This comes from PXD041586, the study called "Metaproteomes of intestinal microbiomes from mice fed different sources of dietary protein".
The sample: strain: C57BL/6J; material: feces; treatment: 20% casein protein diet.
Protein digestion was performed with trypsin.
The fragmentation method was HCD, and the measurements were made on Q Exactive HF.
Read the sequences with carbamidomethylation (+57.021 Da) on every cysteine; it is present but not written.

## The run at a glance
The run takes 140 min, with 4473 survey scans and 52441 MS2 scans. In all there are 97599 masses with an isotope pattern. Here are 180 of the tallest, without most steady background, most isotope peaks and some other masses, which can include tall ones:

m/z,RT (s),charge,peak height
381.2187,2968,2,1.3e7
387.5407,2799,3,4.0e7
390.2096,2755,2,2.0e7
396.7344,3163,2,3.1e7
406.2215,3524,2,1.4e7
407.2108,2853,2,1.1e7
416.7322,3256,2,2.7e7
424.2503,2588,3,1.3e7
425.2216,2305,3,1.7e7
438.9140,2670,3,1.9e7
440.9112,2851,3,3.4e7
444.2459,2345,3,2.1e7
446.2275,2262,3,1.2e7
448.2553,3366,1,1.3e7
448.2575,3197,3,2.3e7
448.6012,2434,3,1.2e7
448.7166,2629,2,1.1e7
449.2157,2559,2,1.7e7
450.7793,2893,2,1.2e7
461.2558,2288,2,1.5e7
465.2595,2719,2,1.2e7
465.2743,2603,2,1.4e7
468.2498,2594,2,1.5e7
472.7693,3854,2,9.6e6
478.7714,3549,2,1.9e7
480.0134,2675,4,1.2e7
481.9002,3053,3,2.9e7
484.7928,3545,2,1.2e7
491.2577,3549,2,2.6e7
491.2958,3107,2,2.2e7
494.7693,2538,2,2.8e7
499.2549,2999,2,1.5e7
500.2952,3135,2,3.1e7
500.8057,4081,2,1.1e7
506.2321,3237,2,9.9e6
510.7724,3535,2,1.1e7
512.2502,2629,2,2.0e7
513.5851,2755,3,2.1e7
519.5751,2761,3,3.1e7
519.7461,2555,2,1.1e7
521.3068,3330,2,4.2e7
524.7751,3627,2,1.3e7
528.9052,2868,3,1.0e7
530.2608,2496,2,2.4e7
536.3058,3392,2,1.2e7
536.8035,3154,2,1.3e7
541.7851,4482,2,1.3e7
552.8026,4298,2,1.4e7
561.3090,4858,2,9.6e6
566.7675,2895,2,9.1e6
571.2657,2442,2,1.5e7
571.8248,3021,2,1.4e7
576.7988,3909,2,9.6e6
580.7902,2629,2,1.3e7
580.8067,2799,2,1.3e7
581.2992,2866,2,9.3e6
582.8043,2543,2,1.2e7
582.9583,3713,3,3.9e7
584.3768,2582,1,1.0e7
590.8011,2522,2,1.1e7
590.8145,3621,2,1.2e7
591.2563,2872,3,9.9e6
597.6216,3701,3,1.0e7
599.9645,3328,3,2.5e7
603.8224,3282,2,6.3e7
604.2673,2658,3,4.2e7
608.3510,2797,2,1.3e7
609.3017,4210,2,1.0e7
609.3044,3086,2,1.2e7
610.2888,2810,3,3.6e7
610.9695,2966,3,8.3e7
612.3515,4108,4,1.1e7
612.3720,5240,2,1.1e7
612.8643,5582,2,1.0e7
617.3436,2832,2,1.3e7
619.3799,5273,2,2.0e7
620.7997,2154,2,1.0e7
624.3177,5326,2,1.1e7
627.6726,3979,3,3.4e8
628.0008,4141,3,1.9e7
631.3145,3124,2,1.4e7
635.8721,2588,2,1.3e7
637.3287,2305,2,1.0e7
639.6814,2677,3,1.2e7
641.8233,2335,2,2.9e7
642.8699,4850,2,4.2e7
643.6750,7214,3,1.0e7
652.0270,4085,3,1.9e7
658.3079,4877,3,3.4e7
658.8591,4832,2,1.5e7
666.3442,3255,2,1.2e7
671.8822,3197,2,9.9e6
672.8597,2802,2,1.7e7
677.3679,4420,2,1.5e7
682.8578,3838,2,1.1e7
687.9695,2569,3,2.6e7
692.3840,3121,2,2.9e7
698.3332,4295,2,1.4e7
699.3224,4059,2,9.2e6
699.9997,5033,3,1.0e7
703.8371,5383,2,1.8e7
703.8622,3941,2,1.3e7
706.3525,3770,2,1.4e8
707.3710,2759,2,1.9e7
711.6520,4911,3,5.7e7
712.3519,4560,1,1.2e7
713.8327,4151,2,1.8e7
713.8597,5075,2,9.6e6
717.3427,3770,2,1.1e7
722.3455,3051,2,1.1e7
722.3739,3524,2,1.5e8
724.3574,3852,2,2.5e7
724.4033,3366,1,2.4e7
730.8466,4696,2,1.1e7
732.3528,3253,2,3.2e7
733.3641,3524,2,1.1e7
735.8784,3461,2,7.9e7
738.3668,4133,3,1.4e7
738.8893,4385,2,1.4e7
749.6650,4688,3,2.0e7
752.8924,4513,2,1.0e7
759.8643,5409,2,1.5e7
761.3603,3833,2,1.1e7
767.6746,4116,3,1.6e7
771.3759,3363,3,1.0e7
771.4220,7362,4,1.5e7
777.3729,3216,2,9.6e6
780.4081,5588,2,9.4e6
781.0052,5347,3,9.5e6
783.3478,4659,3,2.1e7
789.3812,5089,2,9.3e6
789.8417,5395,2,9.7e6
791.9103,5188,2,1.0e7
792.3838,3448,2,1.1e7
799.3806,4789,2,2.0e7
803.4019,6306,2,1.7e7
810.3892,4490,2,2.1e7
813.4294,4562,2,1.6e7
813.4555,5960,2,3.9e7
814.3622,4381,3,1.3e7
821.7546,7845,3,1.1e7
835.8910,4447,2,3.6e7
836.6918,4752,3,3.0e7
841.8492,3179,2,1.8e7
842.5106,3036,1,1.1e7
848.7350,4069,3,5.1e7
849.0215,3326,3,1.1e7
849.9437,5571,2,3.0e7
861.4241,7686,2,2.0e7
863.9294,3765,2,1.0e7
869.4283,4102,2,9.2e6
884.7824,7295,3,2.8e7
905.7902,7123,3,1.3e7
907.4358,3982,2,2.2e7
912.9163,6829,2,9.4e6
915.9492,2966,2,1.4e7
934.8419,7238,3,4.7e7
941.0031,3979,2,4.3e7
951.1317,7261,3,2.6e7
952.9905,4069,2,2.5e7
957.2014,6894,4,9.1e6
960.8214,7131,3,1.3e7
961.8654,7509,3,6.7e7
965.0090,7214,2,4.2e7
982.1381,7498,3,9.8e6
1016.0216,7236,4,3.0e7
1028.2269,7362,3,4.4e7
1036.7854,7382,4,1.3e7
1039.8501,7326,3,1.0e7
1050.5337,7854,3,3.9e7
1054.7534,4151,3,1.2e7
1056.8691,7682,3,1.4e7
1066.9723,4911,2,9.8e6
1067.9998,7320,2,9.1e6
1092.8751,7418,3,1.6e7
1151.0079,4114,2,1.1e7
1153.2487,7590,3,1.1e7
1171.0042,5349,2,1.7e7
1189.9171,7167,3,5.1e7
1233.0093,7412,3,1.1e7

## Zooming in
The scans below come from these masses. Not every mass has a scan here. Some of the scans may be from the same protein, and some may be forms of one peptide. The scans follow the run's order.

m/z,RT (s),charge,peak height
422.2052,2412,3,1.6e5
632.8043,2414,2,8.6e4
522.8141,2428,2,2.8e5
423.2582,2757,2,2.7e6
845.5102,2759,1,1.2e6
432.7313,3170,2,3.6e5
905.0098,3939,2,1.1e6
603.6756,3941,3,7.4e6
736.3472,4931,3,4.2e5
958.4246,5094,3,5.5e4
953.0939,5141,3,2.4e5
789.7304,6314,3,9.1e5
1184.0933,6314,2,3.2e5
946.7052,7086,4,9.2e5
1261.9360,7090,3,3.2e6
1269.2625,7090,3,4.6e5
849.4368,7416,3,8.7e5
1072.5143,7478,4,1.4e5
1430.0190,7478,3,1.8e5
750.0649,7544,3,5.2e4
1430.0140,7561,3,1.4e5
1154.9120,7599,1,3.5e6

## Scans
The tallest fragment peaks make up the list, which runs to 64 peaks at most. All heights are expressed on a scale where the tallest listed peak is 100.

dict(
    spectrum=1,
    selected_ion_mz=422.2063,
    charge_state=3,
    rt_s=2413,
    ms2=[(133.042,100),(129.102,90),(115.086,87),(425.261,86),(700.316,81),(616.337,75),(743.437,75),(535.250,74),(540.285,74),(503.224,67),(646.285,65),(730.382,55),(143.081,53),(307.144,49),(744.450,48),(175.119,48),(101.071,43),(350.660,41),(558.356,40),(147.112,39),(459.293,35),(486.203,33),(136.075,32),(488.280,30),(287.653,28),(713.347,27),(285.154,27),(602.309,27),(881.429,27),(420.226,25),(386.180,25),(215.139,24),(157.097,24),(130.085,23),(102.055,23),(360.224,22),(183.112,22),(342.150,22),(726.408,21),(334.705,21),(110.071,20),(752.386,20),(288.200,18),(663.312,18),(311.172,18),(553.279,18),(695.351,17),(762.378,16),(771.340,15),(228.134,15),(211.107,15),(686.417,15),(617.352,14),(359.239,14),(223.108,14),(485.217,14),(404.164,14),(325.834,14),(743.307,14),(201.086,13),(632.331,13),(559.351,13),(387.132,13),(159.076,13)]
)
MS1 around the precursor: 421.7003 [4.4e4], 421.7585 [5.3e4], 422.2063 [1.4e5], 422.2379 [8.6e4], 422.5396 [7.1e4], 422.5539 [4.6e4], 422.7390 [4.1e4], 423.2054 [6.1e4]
Labelled peaks: 147.112 = y1 +K, 307.144 = y2 +C, 420.226 = y3 +L, 535.250 = y4 +D, 663.312 = y5 +Q, 762.378 = y6 +V, 404.164 = b3 +CDK, 503.224 = b4 +V, 602.309 = b5 +V, 129.102 = y1-H2O, 130.085 = y1-NH3, 646.285 = y5-NH3, 387.132 = b3-NH3, 485.217 = b4-H2O, 486.203 = b4-NH3, 133.042 = a1, 101.071 = immonium Q
Possible identities: {"CDKVVQDLCK": 0.99}

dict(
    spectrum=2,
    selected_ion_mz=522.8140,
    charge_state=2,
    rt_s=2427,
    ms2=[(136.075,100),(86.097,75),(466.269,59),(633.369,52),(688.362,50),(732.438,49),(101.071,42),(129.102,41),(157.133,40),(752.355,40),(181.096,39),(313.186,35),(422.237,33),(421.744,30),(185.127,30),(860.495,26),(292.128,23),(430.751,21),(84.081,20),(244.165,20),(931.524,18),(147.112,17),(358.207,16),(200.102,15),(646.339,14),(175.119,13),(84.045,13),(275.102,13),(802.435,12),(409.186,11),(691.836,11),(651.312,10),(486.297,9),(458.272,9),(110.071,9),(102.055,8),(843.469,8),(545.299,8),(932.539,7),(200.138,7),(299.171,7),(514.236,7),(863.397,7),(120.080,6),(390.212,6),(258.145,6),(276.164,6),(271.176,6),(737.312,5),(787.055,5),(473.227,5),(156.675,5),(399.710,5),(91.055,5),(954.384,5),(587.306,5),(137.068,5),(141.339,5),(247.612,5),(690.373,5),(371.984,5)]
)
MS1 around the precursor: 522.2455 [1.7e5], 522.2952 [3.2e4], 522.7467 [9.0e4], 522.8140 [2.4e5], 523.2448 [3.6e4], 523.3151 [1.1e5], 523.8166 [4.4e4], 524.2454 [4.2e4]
Labelled peaks: 147.112 = y1 +K, 244.165 = y2 +P, 358.207 = y3 +N, 486.297 = y4 +K, 633.369 = y5 +F, 732.438 = y6 +V, 860.495 = y7 +Q, 430.751 = y7^2, 931.524 = y8 +A, 466.269 = y8^2, 185.127 = b2 +IA, 313.186 = b3 +Q, 129.102 = y1-H2O, 843.469 = y7-NH3, 422.237 = y7-NH3^2, 157.133 = a2, 200.102 = int(AQ), 299.171 = int(AQV), 390.212 = int(FKN), 84.045 = immonium Q-NH3, 84.081 = immonium K-NH3, 86.097 = immonium L/I, 101.071 = immonium Q, 120.080 = immonium F
Possible identities: {"IAQVFKNPK": 0.99}

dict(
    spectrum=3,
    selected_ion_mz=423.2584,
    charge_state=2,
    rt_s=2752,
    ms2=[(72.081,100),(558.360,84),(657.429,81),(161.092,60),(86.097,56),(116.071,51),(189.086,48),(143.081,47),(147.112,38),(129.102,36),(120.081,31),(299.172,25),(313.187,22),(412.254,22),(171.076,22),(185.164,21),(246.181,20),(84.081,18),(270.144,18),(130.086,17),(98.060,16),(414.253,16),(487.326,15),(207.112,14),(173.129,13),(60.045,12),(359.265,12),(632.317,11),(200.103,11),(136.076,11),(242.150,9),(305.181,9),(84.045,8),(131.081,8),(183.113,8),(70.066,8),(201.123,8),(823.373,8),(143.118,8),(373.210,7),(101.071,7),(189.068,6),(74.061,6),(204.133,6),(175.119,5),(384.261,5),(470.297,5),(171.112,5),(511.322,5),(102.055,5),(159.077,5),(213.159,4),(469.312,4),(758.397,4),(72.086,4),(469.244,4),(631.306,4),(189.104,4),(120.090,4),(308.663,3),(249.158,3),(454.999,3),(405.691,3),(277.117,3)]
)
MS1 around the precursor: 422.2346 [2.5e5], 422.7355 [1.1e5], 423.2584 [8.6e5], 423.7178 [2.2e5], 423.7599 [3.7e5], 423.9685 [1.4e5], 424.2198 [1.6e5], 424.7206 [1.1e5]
Labelled peaks: 147.112 = y1 +K, 246.181 = y2 +V, 359.265 = y3 +L, 487.326 = y4 +Q, 558.360 = y5 +A, 657.429 = y6 +V, 189.086 = b2 +ST, 129.102 = y1-H2O, 130.086 = y1-NH3, 469.312 = y4-H2O, 470.297 = y4-NH3, 171.076 = b2-H2O, 270.144 = b3-H2O, 469.244 = b5-H2O, 60.045 = a1, 161.092 = a2, 414.253 = precursor-H2O^2, 143.118 = int(VA-CO), 171.112 = int(VA), 173.129 = int(TV-CO), 183.113 = int(TV-H2O), 185.164 = int(LV-CO), 200.103 = int(AQ), 201.123 = int(TV), 213.159 = int(LV), 242.150 = int(QL), 299.172 = int(VAQ), 313.187 = int(AQL), 412.254 = int(VAQL), 72.081 = immonium V, 74.061 = immonium T, 84.045 = immonium Q-NH3, 84.081 = immonium K-NH3, 86.097 = immonium L/I, 101.071 = immonium Q
Possible identities: {"STVAQLVK": 0.95}

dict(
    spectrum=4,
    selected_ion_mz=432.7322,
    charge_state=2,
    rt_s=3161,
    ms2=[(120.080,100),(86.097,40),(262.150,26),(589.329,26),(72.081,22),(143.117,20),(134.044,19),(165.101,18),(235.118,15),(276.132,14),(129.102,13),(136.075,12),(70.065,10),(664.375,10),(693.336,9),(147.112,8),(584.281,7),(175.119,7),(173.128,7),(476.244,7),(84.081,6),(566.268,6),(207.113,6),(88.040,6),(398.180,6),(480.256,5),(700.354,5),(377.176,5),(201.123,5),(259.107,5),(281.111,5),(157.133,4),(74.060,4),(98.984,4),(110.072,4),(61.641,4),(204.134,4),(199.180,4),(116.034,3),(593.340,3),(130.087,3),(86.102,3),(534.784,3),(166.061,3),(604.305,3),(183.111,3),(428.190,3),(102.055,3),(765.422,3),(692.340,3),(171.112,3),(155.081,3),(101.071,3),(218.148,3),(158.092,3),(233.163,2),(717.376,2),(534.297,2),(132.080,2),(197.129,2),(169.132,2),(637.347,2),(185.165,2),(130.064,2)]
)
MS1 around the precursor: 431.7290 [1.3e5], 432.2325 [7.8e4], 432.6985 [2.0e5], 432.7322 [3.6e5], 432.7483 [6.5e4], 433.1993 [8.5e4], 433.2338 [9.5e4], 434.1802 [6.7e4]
Labelled peaks: 175.119 = y1 +R, 262.150 = y2 +S, 377.176 = y3 +D, 476.244 = y4 +V, 589.329 = y5 +L, 276.132 = b2 +FQ, 158.092 = y1-NH3, 700.354 = y6-NH3, 259.107 = b2-NH3, 72.081 = immonium V, 86.097 = immonium L/I, 88.040 = immonium D, 101.071 = immonium Q, 120.080 = immonium F
Possible identities: {"FQLVDSR": 0.95}

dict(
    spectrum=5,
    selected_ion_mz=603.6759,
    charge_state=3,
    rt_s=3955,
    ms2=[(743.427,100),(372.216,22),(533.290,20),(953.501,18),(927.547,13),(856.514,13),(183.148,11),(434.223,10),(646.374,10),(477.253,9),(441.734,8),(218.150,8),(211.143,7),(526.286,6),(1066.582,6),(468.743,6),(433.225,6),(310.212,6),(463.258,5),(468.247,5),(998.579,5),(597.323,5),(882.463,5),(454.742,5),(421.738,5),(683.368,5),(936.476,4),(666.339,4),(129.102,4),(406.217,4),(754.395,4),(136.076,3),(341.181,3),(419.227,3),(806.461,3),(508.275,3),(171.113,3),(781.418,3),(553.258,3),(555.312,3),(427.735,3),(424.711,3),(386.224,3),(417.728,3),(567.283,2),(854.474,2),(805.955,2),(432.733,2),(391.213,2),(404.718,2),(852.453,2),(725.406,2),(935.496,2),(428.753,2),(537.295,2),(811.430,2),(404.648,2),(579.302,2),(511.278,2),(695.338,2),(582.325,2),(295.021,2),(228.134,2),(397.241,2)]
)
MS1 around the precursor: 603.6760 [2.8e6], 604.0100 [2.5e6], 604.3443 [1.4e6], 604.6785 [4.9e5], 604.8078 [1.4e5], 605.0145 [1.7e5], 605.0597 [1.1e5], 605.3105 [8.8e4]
Labelled peaks: 218.150 = y2 +AK, 434.223 = y4 +SE, 533.290 = y5 +V, 646.374 = y6 +I, 743.427 = y7 +P, 372.216 = y7^2, 856.514 = y8 +L, 927.547 = y9 +A, 998.579 = y10 +A, 805.955 = y15^2, 854.474 = y16^2 +P, 555.312 = b5, 683.368 = b6 +Q, 811.430 = b7 +Q, 406.217 = b7^2, 882.463 = b8 +A, 441.734 = b8^2, 953.501 = b9 +A, 477.253 = b9^2, 1066.582 = b10 +L, 582.325 = b11^2 +P, 129.102 = y1-H2O, 537.295 = b5-H2O, 666.339 = b6-NH3, 432.733 = b8-H2O^2, 433.225 = b8-NH3^2, 935.496 = b9-H2O, 936.476 = b9-NH3, 468.247 = b9-H2O^2, 468.743 = b9-NH3^2, 171.113 = a2, 183.148 = int(LP-CO), 211.143 = int(LP), 310.212 = int(PIV), 341.181 = int(PDK), 397.241 = int(PIVS), 526.286 = int(PIVSE), 597.323 = int(PIVSEA), 806.461 = y15^2 M+1
Possible identities: {"TPDKLQQAALPIVSEAK": 0.99}

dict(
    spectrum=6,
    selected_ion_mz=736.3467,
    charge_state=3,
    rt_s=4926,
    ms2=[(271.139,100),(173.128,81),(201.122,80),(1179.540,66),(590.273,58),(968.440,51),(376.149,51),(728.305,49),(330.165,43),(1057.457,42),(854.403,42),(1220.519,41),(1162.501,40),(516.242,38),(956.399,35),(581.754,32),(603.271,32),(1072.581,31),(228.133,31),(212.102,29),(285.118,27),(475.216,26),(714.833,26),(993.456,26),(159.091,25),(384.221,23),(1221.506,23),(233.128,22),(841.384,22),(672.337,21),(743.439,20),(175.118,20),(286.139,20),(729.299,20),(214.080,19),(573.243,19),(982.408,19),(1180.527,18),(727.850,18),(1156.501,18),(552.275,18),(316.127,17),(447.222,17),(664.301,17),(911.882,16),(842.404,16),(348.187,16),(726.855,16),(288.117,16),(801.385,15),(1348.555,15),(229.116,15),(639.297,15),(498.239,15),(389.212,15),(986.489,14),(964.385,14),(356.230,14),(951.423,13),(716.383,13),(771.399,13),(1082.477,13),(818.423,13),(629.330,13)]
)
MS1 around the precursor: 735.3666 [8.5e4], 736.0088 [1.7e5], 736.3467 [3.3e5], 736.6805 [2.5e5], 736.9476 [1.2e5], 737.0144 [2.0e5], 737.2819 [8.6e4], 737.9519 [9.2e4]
Labelled peaks: 389.212 = y3 +NQK, 552.275 = y4 +Y, 639.297 = y5 +S, 854.403 = y8 +GGT, 968.440 = y9 +N, 1082.477 = y10 +N, 1179.540 = y11 +P, 590.273 = y11^2, 201.122 = b2 +SL, 330.165 = b3 +E, 516.242 = b4 +W, 629.330 = b5 +I, 801.385 = b7 +GD, 951.423 = y9-NH3, 1162.501 = y11-NH3, 581.754 = y11-NH3^2, 498.239 = b4-H2O, 173.128 = a2, 286.139 = int(IGD), 159.091 = immonium W
Possible identities: {"SLEWIGDINPNNGGTSYNQK": 0.90}

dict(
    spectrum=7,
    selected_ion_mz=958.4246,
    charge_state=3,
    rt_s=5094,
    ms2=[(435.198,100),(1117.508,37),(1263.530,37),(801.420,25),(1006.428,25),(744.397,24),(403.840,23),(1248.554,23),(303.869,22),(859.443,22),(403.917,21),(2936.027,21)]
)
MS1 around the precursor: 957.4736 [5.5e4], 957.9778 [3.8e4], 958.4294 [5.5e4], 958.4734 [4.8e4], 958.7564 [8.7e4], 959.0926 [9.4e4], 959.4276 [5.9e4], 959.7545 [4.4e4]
Labelled peaks: 435.198 = y3 +CQK, 744.397 = y6 +PLV, 801.420 = y7 +G, 1248.554 = y12, 1263.530 = y25-H2O^2, 1117.508 = b11-H2O
Possible identities: {"ITDVM[Oxidation]ICAGASGVSSCMGDSGGPLVCQK": 0.50, "ITDVMICAGASGVSSCM[Oxidation]GDSGGPLVCQK": 0.10}
Localization is not certain.

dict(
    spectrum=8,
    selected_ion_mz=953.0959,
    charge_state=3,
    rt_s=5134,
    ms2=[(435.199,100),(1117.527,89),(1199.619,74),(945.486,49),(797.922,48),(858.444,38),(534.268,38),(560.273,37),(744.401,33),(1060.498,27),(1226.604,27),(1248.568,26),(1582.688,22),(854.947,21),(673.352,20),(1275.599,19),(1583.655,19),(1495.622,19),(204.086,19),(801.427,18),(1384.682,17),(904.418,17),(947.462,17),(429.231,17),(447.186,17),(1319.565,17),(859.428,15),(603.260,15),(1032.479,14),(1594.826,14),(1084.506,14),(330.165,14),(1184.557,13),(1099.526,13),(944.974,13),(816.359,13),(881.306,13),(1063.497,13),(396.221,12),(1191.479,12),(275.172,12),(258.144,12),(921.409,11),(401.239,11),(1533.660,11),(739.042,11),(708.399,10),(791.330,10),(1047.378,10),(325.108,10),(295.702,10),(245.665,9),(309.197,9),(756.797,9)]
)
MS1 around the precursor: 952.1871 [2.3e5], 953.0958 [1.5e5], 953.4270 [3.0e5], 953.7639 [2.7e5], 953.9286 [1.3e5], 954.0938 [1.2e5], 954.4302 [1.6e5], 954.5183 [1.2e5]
Labelled peaks: 275.172 = y2 +QK, 435.199 = y3 +C, 534.268 = y4 +V, 744.401 = y6 +PL, 801.427 = y7 +G, 858.444 = y8 +G, 945.486 = y9 +S, 1060.498 = y10 +D, 1117.527 = y11 +G, 1248.568 = y12 +M, 1495.622 = y14 +SC, 330.165 = b3 +ITD, 429.231 = b4 +V, 560.273 = b5 +M, 673.352 = b6 +I, 904.418 = b8 +CA, 1032.479 = b10 +GA, 1275.599 = b13 +SGV, 258.144 = y2-NH3, 1099.526 = y11-H2O, 401.239 = a4, 447.186 = int(TDVM)
Possible identities: {"ITDVMICAGASGVSSCMGDSGGPLVCQK": 0.99}

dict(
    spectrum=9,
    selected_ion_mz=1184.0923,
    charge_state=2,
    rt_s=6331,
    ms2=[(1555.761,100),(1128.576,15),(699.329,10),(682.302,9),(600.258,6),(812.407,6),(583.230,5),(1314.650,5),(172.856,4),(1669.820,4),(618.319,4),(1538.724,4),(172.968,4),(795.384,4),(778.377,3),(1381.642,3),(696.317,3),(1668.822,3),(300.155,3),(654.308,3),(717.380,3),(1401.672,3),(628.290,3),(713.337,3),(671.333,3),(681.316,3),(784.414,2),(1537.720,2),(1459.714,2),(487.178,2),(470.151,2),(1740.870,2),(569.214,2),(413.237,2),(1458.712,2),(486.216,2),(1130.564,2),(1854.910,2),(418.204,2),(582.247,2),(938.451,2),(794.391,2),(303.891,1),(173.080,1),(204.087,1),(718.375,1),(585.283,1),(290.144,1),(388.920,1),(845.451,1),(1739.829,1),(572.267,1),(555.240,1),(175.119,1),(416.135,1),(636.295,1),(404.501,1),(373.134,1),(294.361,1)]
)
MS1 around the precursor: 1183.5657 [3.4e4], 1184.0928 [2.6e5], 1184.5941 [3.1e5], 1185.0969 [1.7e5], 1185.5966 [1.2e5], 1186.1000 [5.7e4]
Labelled peaks: 175.119 = y1 +R, 290.144 = y2 +D, 418.204 = y3 +Q, 618.319 = y5 +SL, 717.380 = y6 +V, 845.451 = y7 +Q, 1128.576 = y9 +PW, 1314.650 = y10 +W, 1401.672 = y11 +S, 1458.712 = y12 +G, 1555.761 = y13 +P, 778.377 = y13^2, 1668.822 = y14 +I, 1854.910 = y16 +DA, 628.290 = b6, 699.329 = b7 +A, 812.407 = b8 +I, 1538.724 = y13-NH3, 681.316 = b7-H2O, 682.302 = b7-NH3, 794.391 = b8-H2O, 795.384 = b8-NH3, 671.333 = a7, 784.414 = a8, 300.155 = int(DAI), 373.134 = int(GEDA), 1459.714 = y12 M+1, 1669.820 = y14 M+1
Possible identities: {"IVNGEDAIPGSWPWQVSLQDR": 0.99}

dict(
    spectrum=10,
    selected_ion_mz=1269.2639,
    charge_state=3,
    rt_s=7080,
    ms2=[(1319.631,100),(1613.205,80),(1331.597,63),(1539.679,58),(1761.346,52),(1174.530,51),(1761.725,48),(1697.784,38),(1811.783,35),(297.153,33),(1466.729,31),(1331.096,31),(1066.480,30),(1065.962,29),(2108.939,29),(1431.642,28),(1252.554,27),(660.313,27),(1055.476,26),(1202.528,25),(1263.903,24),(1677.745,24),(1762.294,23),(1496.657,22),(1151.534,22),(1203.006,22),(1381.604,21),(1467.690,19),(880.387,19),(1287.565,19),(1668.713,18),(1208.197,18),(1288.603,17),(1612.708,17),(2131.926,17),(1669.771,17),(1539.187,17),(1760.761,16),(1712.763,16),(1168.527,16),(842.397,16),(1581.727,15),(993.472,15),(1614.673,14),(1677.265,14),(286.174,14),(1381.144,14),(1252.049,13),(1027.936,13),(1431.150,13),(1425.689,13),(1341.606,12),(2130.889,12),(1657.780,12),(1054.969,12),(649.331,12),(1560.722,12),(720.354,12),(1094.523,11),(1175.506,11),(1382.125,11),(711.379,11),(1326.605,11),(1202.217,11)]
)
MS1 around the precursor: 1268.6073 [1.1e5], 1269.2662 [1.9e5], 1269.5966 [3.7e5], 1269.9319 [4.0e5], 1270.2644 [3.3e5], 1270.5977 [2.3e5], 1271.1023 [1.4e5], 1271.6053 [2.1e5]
Labelled peaks: nothing assigned
Possible identities: no confident match

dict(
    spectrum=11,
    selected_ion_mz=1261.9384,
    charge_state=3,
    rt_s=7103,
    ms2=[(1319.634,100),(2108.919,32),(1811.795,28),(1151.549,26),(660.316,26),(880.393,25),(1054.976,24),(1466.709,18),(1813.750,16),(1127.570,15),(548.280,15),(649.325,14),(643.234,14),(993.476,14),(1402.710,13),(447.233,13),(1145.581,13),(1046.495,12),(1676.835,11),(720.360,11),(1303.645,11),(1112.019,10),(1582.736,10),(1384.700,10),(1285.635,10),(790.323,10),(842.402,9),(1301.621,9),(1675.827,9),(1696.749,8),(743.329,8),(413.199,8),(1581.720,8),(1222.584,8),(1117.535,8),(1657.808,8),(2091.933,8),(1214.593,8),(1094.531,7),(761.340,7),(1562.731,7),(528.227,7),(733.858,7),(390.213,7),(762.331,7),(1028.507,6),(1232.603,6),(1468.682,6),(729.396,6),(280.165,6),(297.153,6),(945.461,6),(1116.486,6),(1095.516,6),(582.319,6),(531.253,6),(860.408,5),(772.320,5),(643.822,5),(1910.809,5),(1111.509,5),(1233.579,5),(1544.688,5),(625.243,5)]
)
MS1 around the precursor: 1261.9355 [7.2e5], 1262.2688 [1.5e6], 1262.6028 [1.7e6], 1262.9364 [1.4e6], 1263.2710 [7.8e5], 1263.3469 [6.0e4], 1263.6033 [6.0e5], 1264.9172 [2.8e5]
Labelled peaks: 390.213 = y3 +WGK, 447.233 = y4 +G, 548.280 = y5 +T, 649.325 = y6 +T, 720.360 = y7 +A, 880.393 = y8 +C, 993.476 = y9 +L, 1094.531 = y10 +T, 1151.549 = y11 +G, 1222.584 = y12 +A, 1319.634 = y13 +P, 660.316 = y13^2, 1466.709 = y14 +F, 733.858 = y14^2, 1581.720 = y15 +D, 1696.749 = y16 +D, 1811.795 = y17 +D, 1910.809 = y18 +V, 2108.919 = y20 +PT, 1054.976 = y20^2, 1111.509 = y21^2 +L, 582.319 = b6, 729.396 = b7 +F, 945.461 = b9 +SE, 1046.495 = b10 +T, 1145.581 = b11 +V, 1232.603 = b12 +S, 1303.645 = b13 +A, 1402.710 = b14 +V, 1562.731 = b15 +C, 1675.827 = b16 +L, 531.253 = y5-NH3, 1301.621 = y13-H2O, 2091.933 = y20-NH3, 1028.507 = b10-H2O, 1127.570 = b11-H2O, 1214.593 = b12-H2O, 1285.635 = b13-H2O, 1384.700 = b14-H2O, 1657.808 = b16-H2O, 297.153 = int(PAQ), 413.199 = int(PTVD), 528.227 = int(PTVDD), 1112.019 = y21^2 M+1, 1582.736 = y15 M+1, 1676.835 = b16 M+1
Possible identities: {"LATPAQFSETVSAVCLPTVDDDFPAGTLCATTGWGK": 0.99}

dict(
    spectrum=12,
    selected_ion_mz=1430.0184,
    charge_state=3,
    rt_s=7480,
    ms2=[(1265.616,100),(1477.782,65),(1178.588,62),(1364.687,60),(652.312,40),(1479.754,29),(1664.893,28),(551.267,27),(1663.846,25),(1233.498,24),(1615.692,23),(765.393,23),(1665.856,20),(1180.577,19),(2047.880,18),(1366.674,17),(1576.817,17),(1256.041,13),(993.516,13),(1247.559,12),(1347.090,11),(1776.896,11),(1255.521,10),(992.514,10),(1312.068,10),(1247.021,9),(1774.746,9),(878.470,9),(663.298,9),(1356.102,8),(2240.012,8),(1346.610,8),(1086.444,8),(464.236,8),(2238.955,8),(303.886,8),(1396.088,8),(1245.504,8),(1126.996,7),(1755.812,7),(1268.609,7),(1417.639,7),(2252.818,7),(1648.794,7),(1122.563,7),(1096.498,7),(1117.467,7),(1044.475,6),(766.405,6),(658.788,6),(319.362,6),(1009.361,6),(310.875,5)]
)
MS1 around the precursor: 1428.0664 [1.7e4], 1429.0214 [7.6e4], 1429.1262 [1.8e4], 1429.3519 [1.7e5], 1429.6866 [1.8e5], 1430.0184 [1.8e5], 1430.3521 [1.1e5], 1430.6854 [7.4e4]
Labelled peaks: 464.236 = y4, 551.267 = y5 +S, 652.312 = y6 +T, 765.393 = y7 +L, 878.470 = y8 +L, 992.514 = y9 +N, 1178.588 = y11 +GE, 1265.616 = y12 +S, 1364.687 = y13 +V, 1477.782 = y14 +L, 1576.817 = y15 +V, 1663.846 = y16 +S, 663.298 = b6, 1086.444 = b10, 1233.498 = b11 +F, 1615.692 = b14 +PVW, 1117.467 = b20-NH3^2, 1346.610 = b24-NH3^2, 993.516 = y9 M+1
Possible identities: {"ALESFDNGDHFPVWGTCLGFEELSVLVSGENLLTSTDTK with an M+3 precursor": 0.90}

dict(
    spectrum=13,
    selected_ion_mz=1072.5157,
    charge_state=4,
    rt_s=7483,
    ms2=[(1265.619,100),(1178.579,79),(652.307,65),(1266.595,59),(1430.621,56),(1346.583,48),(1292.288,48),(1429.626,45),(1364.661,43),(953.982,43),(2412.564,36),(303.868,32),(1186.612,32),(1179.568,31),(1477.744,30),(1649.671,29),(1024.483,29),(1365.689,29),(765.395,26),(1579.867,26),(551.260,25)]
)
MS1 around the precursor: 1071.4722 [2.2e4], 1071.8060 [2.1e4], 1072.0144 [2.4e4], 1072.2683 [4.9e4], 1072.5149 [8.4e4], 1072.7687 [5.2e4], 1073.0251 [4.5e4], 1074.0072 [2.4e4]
Labelled peaks: 551.260 = y5, 652.307 = y6 +T, 765.395 = y7 +L, 1178.579 = y11, 1265.619 = y12 +S, 1364.661 = y13 +V, 1477.744 = y14 +L, 1429.626 = b13, 1346.583 = b24-NH3^2, 1430.621 = b13 M+1
Possible identities: {"ALESFDNGDHFPVWGTCLGFEELSVLVSGENLLTSTDTK with an M+2 precursor": 0.55}

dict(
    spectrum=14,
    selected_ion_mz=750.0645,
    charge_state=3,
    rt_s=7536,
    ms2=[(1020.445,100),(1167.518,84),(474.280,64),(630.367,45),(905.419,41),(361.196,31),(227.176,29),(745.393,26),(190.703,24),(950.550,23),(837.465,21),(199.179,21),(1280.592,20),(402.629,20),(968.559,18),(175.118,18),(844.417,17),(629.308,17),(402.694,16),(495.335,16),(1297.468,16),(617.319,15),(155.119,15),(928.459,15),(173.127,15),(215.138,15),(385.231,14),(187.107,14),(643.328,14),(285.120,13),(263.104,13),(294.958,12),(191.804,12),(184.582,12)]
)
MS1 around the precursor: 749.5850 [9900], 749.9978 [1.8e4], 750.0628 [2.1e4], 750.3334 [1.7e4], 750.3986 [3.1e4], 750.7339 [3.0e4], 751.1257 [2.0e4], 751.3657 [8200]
Labelled peaks: 175.118 = y1 +R, 361.196 = y2 +W, 474.280 = y3 +L, 630.367 = y5 +GV, 745.393 = y6 +D, 905.419 = y7 +C, 1020.445 = y8 +D, 1167.518 = y9 +F, 1280.592 = y10 +L, 227.176 = b2 +LL, 968.559 = b9, 837.465 = b8-H2O, 950.550 = b9-H2O, 199.179 = a2, 215.138 = int(TL)
Possible identities: {"LLLAEVDTLLFDCDGVLWR": 0.99}

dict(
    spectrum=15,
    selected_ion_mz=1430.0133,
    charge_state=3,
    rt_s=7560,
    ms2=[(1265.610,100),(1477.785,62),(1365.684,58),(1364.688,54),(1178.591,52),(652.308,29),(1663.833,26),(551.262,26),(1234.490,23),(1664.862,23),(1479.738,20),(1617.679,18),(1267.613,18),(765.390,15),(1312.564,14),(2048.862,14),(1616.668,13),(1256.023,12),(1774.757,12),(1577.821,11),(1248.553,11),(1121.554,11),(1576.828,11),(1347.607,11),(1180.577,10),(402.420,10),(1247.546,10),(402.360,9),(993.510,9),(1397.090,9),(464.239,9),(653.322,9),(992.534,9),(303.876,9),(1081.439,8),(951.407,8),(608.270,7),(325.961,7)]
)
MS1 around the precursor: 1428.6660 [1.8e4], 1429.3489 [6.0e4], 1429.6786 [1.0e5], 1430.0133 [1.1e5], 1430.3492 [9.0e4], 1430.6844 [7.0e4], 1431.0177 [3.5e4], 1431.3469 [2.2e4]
Labelled peaks: 551.262 = y5, 652.308 = y6 +T, 765.390 = y7 +L, 1121.554 = y10 +ENL, 1178.591 = y11 +G, 1265.610 = y12 +S, 1364.688 = y13 +V, 1576.828 = y15 +VL, 1234.490 = b11, 1616.668 = b14 +PVW, 1774.757 = b16 +GT, 1365.684 = y13 M+1, 1577.821 = y15 M+1, 1617.679 = b14 M+1
Possible identities: {"ALESFDN[Deamidated]GDHFPVWGTCLGFEELSVLVSGENLLTSTDTK with an M+2 precursor": 0.90}

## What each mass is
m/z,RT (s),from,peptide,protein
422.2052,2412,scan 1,CDKVVQDLCK,Etfa
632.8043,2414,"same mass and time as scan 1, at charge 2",CDKVVQDLCK,Etfa
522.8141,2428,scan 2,IAQVFKNPK,Ctrb1
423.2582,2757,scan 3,STVAQLVK,Atp5f1a
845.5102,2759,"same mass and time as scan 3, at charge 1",STVAQLVK,Atp5f1a
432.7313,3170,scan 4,FQLVDSR,Tst
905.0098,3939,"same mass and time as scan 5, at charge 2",TPDKLQQAALPIVSEAK,Ctrb1
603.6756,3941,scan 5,TPDKLQQAALPIVSEAK,Ctrb1
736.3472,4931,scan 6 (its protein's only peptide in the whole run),SLEWIGDINPNNGGTSYNQK,Ig heavy chain V region AC38 205.12 (P06330) (rests on one peptide)
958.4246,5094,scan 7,ITDVM[Oxidation]ICAGASGVSSCMGDSGGPLVCQK (only a guess),"Ctrb1, if the peptide is right"
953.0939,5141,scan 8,ITDVMICAGASGVSSCMGDSGGPLVCQK,Ctrb1
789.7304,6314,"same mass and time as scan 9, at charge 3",IVNGEDAIPGSWPWQVSLQDR,Ctrb1
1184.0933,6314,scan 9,IVNGEDAIPGSWPWQVSLQDR,Ctrb1
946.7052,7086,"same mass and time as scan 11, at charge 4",LATPAQFSETVSAVCLPTVDDDFPAGTLCATTGWGK,Ctrb1
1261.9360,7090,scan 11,LATPAQFSETVSAVCLPTVDDDFPAGTLCATTGWGK,Ctrb1
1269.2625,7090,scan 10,unassigned,-
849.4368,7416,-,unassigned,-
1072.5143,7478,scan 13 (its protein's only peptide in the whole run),ALESFDNGDHFPVWGTCLGFEELSVLVSGENLLTSTDTK with an M+2 precursor (uncertain),"Ggh, if the peptide is right (rests on one peptide)"
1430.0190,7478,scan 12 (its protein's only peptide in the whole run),ALESFDNGDHFPVWGTCLGFEELSVLVSGENLLTSTDTK with an M+3 precursor,Ggh (rests on one peptide)
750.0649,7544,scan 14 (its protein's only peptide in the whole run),LLLAEVDTLLFDCDGVLWR,Pgp (rests on one peptide)
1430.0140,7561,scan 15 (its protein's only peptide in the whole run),ALESFDN[Deamidated]GDHFPVWGTCLGFEELSVLVSGENLLTSTDTK with an M+2 precursor,Ggh (rests on one peptide)
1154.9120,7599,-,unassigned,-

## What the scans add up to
- Scans 2, 5, 8, 9 and 11: 5 peptides of Chymotrypsinogen B (Ctrb1, Q9CR35, Mus musculus). These scans cover residues 34-54, 103-111, 126-161, 169-185 and 194-221 of its 263 residues. Scan 7 may belong here too.